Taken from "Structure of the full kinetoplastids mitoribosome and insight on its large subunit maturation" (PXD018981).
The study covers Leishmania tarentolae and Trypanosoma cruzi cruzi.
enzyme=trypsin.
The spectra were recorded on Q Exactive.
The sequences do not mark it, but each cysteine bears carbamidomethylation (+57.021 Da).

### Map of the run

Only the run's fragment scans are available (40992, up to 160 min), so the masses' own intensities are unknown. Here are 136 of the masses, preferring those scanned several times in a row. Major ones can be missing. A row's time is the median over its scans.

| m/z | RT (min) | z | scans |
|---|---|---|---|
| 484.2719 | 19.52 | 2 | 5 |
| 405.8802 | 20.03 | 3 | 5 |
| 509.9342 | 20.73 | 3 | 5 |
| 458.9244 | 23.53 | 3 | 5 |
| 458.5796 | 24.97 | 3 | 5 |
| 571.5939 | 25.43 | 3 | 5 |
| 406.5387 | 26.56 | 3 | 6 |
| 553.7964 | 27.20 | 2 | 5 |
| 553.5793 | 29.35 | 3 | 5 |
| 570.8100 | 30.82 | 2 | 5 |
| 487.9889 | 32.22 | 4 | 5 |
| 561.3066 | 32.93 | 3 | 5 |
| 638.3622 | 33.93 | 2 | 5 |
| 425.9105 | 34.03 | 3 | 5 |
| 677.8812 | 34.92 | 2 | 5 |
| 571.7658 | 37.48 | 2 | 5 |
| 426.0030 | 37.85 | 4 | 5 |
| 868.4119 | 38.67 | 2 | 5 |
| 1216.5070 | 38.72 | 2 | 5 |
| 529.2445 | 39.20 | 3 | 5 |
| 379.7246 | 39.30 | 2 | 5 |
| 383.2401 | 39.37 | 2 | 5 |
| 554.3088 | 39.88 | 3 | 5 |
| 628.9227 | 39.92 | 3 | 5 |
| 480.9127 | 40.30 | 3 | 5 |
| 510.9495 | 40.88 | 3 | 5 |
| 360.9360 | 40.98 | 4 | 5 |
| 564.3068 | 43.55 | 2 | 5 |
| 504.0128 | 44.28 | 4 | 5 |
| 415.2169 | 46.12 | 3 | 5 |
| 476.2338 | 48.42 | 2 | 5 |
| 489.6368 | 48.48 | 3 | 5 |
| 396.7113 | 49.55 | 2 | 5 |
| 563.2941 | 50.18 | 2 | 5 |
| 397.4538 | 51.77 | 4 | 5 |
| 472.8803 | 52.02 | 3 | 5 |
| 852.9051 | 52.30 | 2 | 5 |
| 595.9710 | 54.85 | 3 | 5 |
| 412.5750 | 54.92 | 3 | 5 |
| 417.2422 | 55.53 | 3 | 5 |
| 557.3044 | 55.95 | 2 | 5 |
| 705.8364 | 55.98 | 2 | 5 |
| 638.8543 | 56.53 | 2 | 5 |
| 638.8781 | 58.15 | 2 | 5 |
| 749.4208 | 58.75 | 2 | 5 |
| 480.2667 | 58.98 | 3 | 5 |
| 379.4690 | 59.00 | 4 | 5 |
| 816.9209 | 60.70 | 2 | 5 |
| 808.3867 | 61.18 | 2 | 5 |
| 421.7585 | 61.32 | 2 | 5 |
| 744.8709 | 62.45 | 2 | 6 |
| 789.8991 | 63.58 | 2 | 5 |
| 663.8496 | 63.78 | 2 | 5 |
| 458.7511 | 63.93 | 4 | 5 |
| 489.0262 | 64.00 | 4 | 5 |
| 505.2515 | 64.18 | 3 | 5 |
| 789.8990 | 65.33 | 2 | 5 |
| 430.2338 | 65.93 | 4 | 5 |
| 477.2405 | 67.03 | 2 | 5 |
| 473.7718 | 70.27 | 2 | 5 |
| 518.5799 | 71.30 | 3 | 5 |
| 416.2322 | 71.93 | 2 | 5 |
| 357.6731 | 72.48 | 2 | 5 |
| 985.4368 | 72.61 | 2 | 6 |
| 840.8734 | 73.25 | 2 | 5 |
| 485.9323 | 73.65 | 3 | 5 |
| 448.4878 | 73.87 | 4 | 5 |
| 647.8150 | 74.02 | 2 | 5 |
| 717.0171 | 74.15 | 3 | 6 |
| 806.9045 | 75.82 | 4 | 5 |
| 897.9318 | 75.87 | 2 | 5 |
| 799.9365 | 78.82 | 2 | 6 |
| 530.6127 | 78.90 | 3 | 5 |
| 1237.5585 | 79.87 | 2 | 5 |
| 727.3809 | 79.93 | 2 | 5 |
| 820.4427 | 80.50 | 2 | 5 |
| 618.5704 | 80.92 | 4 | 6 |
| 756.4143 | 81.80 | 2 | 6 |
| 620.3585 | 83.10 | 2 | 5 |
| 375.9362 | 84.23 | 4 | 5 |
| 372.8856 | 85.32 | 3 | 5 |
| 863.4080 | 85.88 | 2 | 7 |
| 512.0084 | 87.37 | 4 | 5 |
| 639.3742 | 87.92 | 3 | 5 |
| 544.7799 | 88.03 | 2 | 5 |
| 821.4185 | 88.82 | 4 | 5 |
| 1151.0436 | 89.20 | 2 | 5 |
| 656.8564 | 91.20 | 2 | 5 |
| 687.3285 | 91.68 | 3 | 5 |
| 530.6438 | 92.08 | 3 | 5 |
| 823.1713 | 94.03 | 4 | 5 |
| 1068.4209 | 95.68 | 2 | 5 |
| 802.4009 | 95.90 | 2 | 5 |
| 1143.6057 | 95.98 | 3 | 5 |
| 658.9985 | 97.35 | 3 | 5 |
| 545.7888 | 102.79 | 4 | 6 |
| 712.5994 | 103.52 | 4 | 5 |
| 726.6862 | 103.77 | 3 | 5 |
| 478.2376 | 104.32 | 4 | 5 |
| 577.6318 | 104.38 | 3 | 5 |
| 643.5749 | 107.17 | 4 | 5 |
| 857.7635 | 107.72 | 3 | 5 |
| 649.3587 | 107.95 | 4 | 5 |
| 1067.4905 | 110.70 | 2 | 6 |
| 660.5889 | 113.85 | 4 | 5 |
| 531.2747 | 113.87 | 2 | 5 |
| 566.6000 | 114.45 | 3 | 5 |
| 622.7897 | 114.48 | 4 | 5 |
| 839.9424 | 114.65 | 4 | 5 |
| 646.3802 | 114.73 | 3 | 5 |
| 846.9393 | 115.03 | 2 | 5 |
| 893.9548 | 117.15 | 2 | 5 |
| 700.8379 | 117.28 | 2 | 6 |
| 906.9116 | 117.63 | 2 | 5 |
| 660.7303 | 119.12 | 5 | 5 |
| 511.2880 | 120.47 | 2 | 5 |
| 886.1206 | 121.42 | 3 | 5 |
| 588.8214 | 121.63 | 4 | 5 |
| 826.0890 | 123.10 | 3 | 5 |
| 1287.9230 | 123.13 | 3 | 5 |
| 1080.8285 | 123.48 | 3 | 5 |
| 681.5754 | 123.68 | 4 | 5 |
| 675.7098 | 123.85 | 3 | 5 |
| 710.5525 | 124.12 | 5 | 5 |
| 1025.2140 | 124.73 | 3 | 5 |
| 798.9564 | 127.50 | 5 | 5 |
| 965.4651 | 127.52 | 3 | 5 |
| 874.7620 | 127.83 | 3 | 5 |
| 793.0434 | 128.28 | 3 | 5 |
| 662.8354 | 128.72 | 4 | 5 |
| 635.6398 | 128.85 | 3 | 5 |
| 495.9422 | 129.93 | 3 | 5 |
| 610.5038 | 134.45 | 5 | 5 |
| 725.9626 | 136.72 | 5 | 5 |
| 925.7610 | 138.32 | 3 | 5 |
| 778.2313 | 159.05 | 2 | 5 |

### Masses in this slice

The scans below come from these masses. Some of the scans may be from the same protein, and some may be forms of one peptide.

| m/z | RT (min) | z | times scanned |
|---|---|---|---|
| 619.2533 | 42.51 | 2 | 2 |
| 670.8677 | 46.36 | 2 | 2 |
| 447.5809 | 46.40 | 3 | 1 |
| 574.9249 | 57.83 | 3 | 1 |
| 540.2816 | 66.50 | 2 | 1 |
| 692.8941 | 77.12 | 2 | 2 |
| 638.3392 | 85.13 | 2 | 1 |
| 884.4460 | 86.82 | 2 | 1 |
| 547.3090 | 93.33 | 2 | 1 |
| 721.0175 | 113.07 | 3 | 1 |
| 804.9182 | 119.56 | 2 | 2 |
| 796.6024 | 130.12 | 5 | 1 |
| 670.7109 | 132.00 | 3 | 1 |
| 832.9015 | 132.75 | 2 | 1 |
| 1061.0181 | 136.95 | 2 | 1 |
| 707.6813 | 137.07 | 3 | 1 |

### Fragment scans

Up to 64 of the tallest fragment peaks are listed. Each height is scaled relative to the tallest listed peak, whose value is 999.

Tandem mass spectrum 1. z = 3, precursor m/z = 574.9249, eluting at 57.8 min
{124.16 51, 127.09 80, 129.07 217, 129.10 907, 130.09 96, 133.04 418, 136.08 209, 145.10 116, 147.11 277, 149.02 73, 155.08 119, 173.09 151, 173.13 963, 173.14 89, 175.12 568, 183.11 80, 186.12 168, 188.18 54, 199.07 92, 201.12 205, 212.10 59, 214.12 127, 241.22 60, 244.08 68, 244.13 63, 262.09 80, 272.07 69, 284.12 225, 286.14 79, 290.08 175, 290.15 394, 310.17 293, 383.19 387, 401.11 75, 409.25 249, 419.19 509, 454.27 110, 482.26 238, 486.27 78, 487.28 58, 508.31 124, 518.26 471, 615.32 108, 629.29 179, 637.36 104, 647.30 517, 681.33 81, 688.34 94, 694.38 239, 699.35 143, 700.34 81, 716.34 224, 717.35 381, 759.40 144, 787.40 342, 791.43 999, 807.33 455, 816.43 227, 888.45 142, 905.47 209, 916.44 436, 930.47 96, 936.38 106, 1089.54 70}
Fragment assignments:
173.13	a2
175.12	y1
647.30	y5
419.19	y3
518.26	y4
807.33	y6
916.44	b8
133.04	imm(C(cam))
290.15	y2
787.40	b7
201.12	b2
629.29	y5-H2O
759.40	a7
888.45	a8
936.38	y7
183.11	b2-H2O
486.27	b4
Suggested sequence: SLERETAECEVEDR 0.99
Likely interfering peptide: GKTAAGSSGVNPGEVVYK [z=3] - y1 147.11, b2 186.12, y2 310.17, y3 409.25, y4 508.31, y5 637.36, y6 694.38, y7 791.43, b10 816.43, y8 905.47, b11 930.47

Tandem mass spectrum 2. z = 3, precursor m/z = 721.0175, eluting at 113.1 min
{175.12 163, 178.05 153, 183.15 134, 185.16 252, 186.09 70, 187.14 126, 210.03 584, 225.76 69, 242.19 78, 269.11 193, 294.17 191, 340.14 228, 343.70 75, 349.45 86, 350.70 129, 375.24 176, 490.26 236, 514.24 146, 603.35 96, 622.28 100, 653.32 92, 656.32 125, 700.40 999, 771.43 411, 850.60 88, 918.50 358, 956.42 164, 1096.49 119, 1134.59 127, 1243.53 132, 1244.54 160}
Fragment assignments:
700.40	y6
771.43	y7
918.50	y8
490.26	y4
294.17	b2
375.24	y3
956.42	b8
175.12	y1
1244.54	b11 iso1
514.24	b9++
1243.53	b11
350.70	y6++
1134.59	y10
1096.49	b10-H2O
622.28	b11++
603.35	y5
653.32	b5
Suggested sequence: HRPFDTSDASEFAPLDLSR 0.99

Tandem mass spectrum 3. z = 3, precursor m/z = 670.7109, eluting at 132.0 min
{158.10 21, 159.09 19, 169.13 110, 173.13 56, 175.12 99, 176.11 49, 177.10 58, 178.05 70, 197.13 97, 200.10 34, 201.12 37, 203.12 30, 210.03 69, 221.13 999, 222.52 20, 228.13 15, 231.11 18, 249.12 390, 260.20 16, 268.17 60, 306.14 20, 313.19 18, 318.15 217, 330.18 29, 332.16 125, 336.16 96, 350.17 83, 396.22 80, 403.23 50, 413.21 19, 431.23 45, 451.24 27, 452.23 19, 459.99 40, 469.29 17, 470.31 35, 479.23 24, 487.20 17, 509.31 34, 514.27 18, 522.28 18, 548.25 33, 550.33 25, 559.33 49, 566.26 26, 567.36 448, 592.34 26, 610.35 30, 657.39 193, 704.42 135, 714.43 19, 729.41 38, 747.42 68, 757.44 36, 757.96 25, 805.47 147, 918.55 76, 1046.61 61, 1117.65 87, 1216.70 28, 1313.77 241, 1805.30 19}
Fragment assignments:
221.13	a2
567.36	y5
249.12	b2
1313.77	y12
318.15	internal TFS-H2O
657.39	y12++
805.47	y7
704.42	y6
332.16	b3-H2O
169.13	internal PV-CO
175.12	y1
197.13	internal PV
336.16	internal TFS
1117.65	y10
350.17	b3
396.22	internal PVAQ
918.55	y8
1046.61	y9
268.17	internal PVA
173.13	internal SI-CO
403.23	y7++
559.33	y10++
201.12	internal SI
757.44	y14++
470.31	y4
509.31	internal PVAQL
200.10	internal AQ
1216.70	y11
566.26	b5-H2O
550.33	y5-NH3
479.23	b4-H2O
231.11	b2-H2O
Suggested sequence: TFTFSIPVAQLTHPPVVR 0.99

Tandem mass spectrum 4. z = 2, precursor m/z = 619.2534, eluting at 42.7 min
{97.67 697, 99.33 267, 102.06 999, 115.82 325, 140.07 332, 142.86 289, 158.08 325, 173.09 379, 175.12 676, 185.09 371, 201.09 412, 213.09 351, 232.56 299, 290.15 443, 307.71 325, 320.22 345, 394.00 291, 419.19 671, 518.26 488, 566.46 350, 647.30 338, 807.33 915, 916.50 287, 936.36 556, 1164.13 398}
Compared with scan 1, this peptide measures about 485.26 Da lighter. The peaks in common include scan 1's y1, y2, y3, y4, y5 and y6.
Fragment assignments:
102.06	a1
807.33	y6
175.12	y1
419.19	y3
518.26	y4
290.15	y2
201.09	internal AE
173.09	internal TA
213.09	b2-H2O
647.30	y5
Suggested sequence: ETAECEVEDR 0.99

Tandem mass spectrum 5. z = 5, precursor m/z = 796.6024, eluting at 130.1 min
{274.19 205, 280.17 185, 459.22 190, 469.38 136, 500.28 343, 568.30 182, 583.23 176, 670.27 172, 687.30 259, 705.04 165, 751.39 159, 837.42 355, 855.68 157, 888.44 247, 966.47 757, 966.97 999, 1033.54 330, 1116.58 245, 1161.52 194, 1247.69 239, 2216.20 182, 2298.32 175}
Fragment assignments:
966.97	y17++ iso1
966.47	y17++
837.42	b8
500.28	y4
1033.54	b10
888.44	y7
1116.58	b11-H2O
1247.69	b12
274.19	y2
1161.52	y10
459.22	b9-NH3++
751.39	y6
Suggested sequence: LLQSHNGSPVTLLSGDAENIPFVDLQASADHNHPEVR isolated at M+1 0.90

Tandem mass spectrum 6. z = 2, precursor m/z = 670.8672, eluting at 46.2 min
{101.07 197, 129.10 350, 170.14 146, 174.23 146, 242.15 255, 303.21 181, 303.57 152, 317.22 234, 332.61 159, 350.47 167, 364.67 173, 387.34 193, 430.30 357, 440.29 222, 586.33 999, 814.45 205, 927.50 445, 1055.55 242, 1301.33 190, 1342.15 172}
Fragment assignments:
586.33	y5
927.50	y8
1055.55	y9
101.07	imm(Q)
303.21	y2
Suggested sequence: ATLQNNLPGEKR 0.90

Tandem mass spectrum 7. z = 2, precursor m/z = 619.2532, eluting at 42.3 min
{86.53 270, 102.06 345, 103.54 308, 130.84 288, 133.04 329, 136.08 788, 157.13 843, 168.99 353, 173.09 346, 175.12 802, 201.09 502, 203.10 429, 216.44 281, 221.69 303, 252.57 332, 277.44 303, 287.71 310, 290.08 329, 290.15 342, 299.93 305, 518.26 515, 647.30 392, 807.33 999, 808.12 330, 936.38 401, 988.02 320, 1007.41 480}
The same precursor as scan 4 and at about the same time. Recurring here: scan 4's y1, y2, y4, y5 and y6.
Fragment assignments:
807.33	y6
175.12	y1
518.26	y4
201.09	internal AE
1007.41	y8
203.10	a2
936.38	y7
647.30	y5
173.09	internal TA
102.06	a1
290.15	y2
133.04	imm(C(cam))
290.08	internal EC
Suggested sequence: ETAECEVEDR 0.99

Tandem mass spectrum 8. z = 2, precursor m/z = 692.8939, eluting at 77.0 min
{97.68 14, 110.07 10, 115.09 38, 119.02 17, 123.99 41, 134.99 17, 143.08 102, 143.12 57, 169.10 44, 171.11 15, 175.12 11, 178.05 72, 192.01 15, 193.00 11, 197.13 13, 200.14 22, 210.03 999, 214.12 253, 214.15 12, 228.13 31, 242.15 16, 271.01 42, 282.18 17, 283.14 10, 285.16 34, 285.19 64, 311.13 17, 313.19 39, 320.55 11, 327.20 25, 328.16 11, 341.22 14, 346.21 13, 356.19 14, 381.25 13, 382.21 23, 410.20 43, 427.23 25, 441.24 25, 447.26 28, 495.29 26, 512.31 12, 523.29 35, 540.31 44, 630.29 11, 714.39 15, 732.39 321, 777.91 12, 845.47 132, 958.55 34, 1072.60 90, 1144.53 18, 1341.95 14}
Fragment assignments:
732.39	y8
214.12	b3
845.47	y9
143.08	b2
1072.60	y11
285.19	a4
540.31	b6
410.20	b5-NH3
313.19	b4
115.09	a2
523.29	b6-NH3
958.55	y10
285.16	internal AVN
447.26	y5
327.20	internal VNI
427.23	b5
200.14	y2-H2O
242.15	internal AAV
356.19	internal AAVN
341.22	internal NII
346.21	y4
Suggested sequence: AAAVNIIPSTTGAAK 0.99

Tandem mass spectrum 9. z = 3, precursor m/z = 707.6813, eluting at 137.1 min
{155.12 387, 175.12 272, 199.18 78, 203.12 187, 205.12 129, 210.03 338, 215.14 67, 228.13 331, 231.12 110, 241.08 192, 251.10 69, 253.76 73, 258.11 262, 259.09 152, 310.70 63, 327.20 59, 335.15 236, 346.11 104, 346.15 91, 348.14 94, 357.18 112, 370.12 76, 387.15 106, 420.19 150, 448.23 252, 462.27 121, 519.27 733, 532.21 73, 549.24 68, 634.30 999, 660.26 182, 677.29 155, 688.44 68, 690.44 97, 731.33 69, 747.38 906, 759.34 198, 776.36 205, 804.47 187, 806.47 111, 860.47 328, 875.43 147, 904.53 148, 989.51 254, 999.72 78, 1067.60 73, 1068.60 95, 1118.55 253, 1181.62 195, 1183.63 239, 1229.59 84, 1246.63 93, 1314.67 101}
Fragment assignments:
634.30	y5
747.38	y6
519.27	y4
228.13	internal VQ
860.47	y7
175.12	y1
258.11	internal QE
989.51	y8
1118.55	y9
448.23	y3
335.15	y2
776.36	b8
759.34	b8-NH3
241.08	internal EE-H2O
660.26	b7-NH3
677.29	b7
259.09	internal EE
420.19	b4
875.43	b9
357.18	internal VQE
387.15	internal QEE
1229.59	y10-NH3
532.21	b5-NH3
549.24	b5
327.20	internal VVQ
Suggested sequence: FSNAEGAVVQEELLDALCR 0.99

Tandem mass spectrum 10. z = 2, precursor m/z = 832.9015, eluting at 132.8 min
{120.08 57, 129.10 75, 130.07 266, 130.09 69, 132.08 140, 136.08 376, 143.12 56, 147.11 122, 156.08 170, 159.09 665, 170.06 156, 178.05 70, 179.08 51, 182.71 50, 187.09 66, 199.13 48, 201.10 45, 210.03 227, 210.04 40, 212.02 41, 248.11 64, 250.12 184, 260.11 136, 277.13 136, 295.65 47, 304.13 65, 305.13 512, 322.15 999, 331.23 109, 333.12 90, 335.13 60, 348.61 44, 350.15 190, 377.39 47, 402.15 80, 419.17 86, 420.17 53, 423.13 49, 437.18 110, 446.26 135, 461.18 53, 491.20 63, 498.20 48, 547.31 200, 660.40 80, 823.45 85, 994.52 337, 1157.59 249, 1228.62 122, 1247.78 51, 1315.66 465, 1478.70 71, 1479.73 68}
Fragment assignments:
322.15	a2
159.09	imm(W)
1315.66	y12
136.08	imm(Y)
994.52	y9
1157.59	y10
547.31	y5
350.15	b2
446.26	y4
1228.62	y11
147.11	y1
437.18	b3
331.23	y3
419.17	b3-H2O
823.45	y7
660.40	y6
129.10	y1-H2O
1478.70	y13
130.09	y1-NH3
335.13	internal YGN
Suggested sequence: WYSAYGNYLTDALK 0.99

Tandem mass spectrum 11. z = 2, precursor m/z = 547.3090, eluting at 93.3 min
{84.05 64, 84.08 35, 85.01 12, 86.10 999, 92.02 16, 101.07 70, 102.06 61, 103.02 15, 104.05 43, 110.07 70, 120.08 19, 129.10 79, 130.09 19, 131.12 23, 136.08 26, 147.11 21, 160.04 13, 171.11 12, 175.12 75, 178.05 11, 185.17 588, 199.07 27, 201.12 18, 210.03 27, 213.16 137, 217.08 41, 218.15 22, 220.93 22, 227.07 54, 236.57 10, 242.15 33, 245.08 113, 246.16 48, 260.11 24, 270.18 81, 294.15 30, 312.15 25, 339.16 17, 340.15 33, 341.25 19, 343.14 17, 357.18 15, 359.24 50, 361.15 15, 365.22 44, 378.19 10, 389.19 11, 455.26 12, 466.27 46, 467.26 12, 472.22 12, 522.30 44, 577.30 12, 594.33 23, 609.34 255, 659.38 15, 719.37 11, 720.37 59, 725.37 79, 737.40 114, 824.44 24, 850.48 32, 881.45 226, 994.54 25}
Fragment assignments:
86.10	imm(L/I)
185.17	a2
881.45	y8
213.16	b2
270.18	b3
129.10	y1-H2O
725.37	y6
101.07	imm(Q)
84.05	imm(Q-NH3)
466.27	y4
365.22	y3
104.05	imm(M)
84.08	imm(K-NH3)
994.54	y9
260.11	internal MQ
824.44	y7
594.33	y5
218.15	y2
147.11	y1
120.08	imm(F)
130.09	y1-NH3
201.12	y2-NH3
343.14	internal MQT-H2O
361.15	internal MQT
171.11	internal IG
Suggested sequence: VIGVMQTFAK 0.99
Likely interfering peptide: EDLQSYLAR [z=2] - y1 175.12, b2 245.08, y2 246.16, y3 359.24, y4 522.30, y5 609.34, y6 737.40, y7 850.48

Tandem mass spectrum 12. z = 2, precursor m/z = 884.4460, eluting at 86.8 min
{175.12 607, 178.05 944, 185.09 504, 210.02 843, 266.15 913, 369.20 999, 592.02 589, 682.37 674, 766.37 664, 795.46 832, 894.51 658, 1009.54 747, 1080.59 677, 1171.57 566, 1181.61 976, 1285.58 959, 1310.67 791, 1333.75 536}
Fragment assignments:
369.20	y3
1181.61	y11
795.46	y7
1310.67	y12
1009.54	y9
1080.59	y10
682.37	y6
894.51	y8
175.12	y1
185.09	internal SP
Suggested sequence: SSPSVETADVLVVN[+0.9840]GHR 0.98

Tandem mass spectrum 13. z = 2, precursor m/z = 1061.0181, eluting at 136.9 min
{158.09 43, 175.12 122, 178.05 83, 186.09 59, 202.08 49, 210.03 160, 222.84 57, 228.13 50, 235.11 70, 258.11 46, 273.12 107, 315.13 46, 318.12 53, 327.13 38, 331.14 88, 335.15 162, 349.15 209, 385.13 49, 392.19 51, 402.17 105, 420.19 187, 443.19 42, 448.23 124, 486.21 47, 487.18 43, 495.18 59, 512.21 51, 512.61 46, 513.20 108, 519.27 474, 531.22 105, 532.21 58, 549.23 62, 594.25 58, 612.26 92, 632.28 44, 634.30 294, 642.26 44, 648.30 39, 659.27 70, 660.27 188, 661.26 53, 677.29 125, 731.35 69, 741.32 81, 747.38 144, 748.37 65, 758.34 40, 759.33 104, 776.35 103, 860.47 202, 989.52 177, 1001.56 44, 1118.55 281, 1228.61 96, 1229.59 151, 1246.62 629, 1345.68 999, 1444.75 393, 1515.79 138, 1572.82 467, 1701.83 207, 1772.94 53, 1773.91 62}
Same neutral mass as scan 9, at another charge and at about the same time. The peaks in common include that scan's y2, y3, y4, y5, y6, y7, y8 and y9.
Fragment assignments:
1345.68	y11
1246.62	y10
519.27	y4
1572.82	y14
1444.75	y12
634.30	y5
1118.55	y9
349.15	b3
1701.83	y15
860.47	y7
660.27	b7-NH3
420.19	b4
989.52	y8
335.15	y2
1229.59	y10-NH3
747.38	y6
1515.79	y13
677.29	b7
448.23	y3
175.12	y1
273.12	internal SNA
531.22	b5-H2O
402.17	internal SNAE
759.33	b8-NH3
776.35	b8
1228.61	y10-H2O
331.14	b3-H2O
659.27	b7-H2O
235.11	b2
549.23	b5
186.09	internal NA
532.21	b5-NH3
318.12	y2-NH3
392.19	a4
228.13	internal VQ
202.08	internal SN
258.11	internal QE
315.13	internal NAE
158.09	y1-NH3
758.34	b8-H2O
Suggested sequence: FSNAEGAVVQEELLDALCR 0.99

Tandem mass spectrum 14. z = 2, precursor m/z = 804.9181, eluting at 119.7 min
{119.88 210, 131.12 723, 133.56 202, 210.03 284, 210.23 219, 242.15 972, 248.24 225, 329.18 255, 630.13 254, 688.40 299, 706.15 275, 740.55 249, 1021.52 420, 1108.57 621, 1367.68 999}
Fragment assignments:
1367.68	y13
242.15	b2
1108.57	y10
688.40	y6
329.18	b3
Suggested sequence: LQSTASTTMAELLSR 0.90

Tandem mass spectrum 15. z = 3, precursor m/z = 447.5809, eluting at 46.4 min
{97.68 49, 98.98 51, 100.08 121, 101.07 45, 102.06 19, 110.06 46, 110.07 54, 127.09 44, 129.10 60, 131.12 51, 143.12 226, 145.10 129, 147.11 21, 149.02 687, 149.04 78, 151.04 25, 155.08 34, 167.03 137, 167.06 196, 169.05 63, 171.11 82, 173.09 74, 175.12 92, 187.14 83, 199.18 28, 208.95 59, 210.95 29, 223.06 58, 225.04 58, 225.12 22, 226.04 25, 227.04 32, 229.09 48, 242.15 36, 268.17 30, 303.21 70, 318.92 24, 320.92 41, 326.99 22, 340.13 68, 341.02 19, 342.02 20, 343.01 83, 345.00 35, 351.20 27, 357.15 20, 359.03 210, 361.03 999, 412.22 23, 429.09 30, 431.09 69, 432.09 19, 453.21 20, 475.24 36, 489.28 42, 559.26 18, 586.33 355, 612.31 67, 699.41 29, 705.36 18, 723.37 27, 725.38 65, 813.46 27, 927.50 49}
Same neutral mass as scan 6, in a different charge state and at about the same time. Shared peaks include scan 6's y2, y5 and y8.
Fragment assignments:
586.33	y5
145.10	a2
175.12	y1
173.09	b2
303.21	y2
927.50	y8
101.07	imm(Q)
489.28	y4
155.08	b2-H2O
268.17	b3-H2O
699.41	y6
813.46	y7
102.06	imm(E)
Suggested sequence: ATLQNNLPGEKR 0.99

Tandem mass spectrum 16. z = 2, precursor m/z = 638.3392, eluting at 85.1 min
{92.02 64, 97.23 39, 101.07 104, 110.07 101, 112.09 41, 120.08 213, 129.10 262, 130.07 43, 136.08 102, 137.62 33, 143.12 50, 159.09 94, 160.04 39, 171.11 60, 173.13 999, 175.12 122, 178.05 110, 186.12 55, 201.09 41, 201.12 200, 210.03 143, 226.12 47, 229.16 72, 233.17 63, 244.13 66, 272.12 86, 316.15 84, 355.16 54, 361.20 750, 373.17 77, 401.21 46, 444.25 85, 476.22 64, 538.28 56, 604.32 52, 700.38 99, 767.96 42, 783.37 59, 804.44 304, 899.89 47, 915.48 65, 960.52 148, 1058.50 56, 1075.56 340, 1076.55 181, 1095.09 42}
Fragment assignments:
173.13	a2
361.20	y2
1075.56	y9
804.44	y6
201.12	b2
960.52	y8
175.12	y1
700.38	y5-NH3
159.09	imm(W)
272.12	internal VDG
444.25	internal SLKD
316.15	b3
373.17	b4
244.13	internal KD
915.48	b9
476.22	y3
538.28	y9++
355.16	b4-H2O
604.32	y4
112.09	imm(R-NH3)
Suggested sequence: TVDGVSLKDWR 0.99

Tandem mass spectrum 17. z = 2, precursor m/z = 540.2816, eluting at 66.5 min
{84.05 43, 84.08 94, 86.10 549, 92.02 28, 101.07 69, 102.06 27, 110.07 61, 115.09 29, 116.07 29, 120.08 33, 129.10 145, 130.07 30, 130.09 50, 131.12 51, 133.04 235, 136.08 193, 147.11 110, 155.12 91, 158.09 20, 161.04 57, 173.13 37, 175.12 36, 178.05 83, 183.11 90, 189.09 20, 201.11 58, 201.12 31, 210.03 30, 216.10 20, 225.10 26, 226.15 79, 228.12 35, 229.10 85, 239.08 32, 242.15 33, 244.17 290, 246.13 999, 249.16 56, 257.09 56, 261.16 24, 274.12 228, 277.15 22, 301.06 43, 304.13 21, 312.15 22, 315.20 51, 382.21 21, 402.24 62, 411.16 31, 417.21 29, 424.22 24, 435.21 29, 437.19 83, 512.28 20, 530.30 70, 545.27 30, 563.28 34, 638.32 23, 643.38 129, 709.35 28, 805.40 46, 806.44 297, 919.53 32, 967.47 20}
Fragment assignments:
246.13	a2
86.10	imm(L/I)
806.44	y7
244.17	y2
133.04	a1
274.12	b2
136.08	imm(Y)
129.10	y1-H2O
643.38	y6
147.11	y1
84.08	imm(K-NH3)
437.19	b3
226.15	y2-H2O
530.30	y5
101.07	imm(Q)
402.24	y4
249.16	internal LY-CO
315.20	y3
130.09	y1-NH3
84.05	imm(Q-NH3)
242.15	internal LQ
919.53	y8
277.15	internal LY
512.28	y5-H2O
216.10	internal QS
Suggested sequence: CLYLQSAPK 0.99

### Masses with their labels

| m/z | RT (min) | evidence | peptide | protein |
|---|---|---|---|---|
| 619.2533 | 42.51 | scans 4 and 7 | ETAECEVEDR | Uncharacterized protein (A0A640KU21) |
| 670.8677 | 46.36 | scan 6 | ATLQNNLPGEKR | Glyceraldehyde-3-phosphate dehydrogenase (A0A640KTP3) |
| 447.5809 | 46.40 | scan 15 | ATLQNNLPGEKR | Glyceraldehyde-3-phosphate dehydrogenase (A0A640KTP3) |
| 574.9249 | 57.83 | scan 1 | SLERETAECEVEDR | Uncharacterized protein (A0A640KU21) |
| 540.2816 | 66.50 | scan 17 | CLYLQSAPK | Uncharacterized protein (A0A640KU21) |
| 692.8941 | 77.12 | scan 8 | AAAVNIIPSTTGAAK | Glyceraldehyde-3-phosphate dehydrogenase (A0A640KTP3) |
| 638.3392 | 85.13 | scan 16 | TVDGVSLKDWR | Glyceraldehyde-3-phosphate dehydrogenase (A0A640KTP3) |
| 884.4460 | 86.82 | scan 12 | SSPSVETADVLVVN[+0.9840]GHR | Glyceraldehyde-3-phosphate dehydrogenase (A0A640KTP3) |
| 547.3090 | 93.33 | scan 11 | VIGVMQTFAK | Uncharacterized protein (A0A640KU21) |
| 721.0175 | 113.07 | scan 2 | HRPFDTSDASEFAPLDLSR | Uncharacterized protein (A0A640KU21) |
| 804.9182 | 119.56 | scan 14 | LQSTASTTMAELLSR | Uncharacterized protein (A0A640KU21) |
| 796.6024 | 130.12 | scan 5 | LLQSHNGSPVTLLSGDAENIPFVDLQASADHNHPEVR isolated at M+1 | Uncharacterized protein (A0A640KU21) |
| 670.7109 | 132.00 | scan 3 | TFTFSIPVAQLTHPPVVR | Uncharacterized protein (A0A640KU21) |
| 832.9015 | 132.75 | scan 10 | WYSAYGNYLTDALK | Uncharacterized protein (A0A640KU21) |
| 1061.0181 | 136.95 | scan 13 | FSNAEGAVVQEELLDALCR | Uncharacterized protein (A0A640KU21) |
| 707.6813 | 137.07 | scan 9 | FSNAEGAVVQEELLDALCR | Uncharacterized protein (A0A640KU21) |

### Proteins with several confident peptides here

- Scans 1, 2, 3, 4, 5, 7, 9, 10, 11, 13, 14 and 17: 10 peptides of Uncharacterized protein (LtaPh_3549900, A0A640KU21). These scans cover residues 78-95, 270-288, 388-397, 410-428, 505-541, 559-573, 897-910, 935-943 and 986-999 of its 1020 residues.
- Scans 6, 8, 12, 15 and 16: 4 peptides of Glyceraldehyde-3-phosphate dehydrogenase (LtaPh_3029681, A0A640KTP3). These scans cover residues 69-85, 203-213, 217-231 and 315-326 of its 361 residues.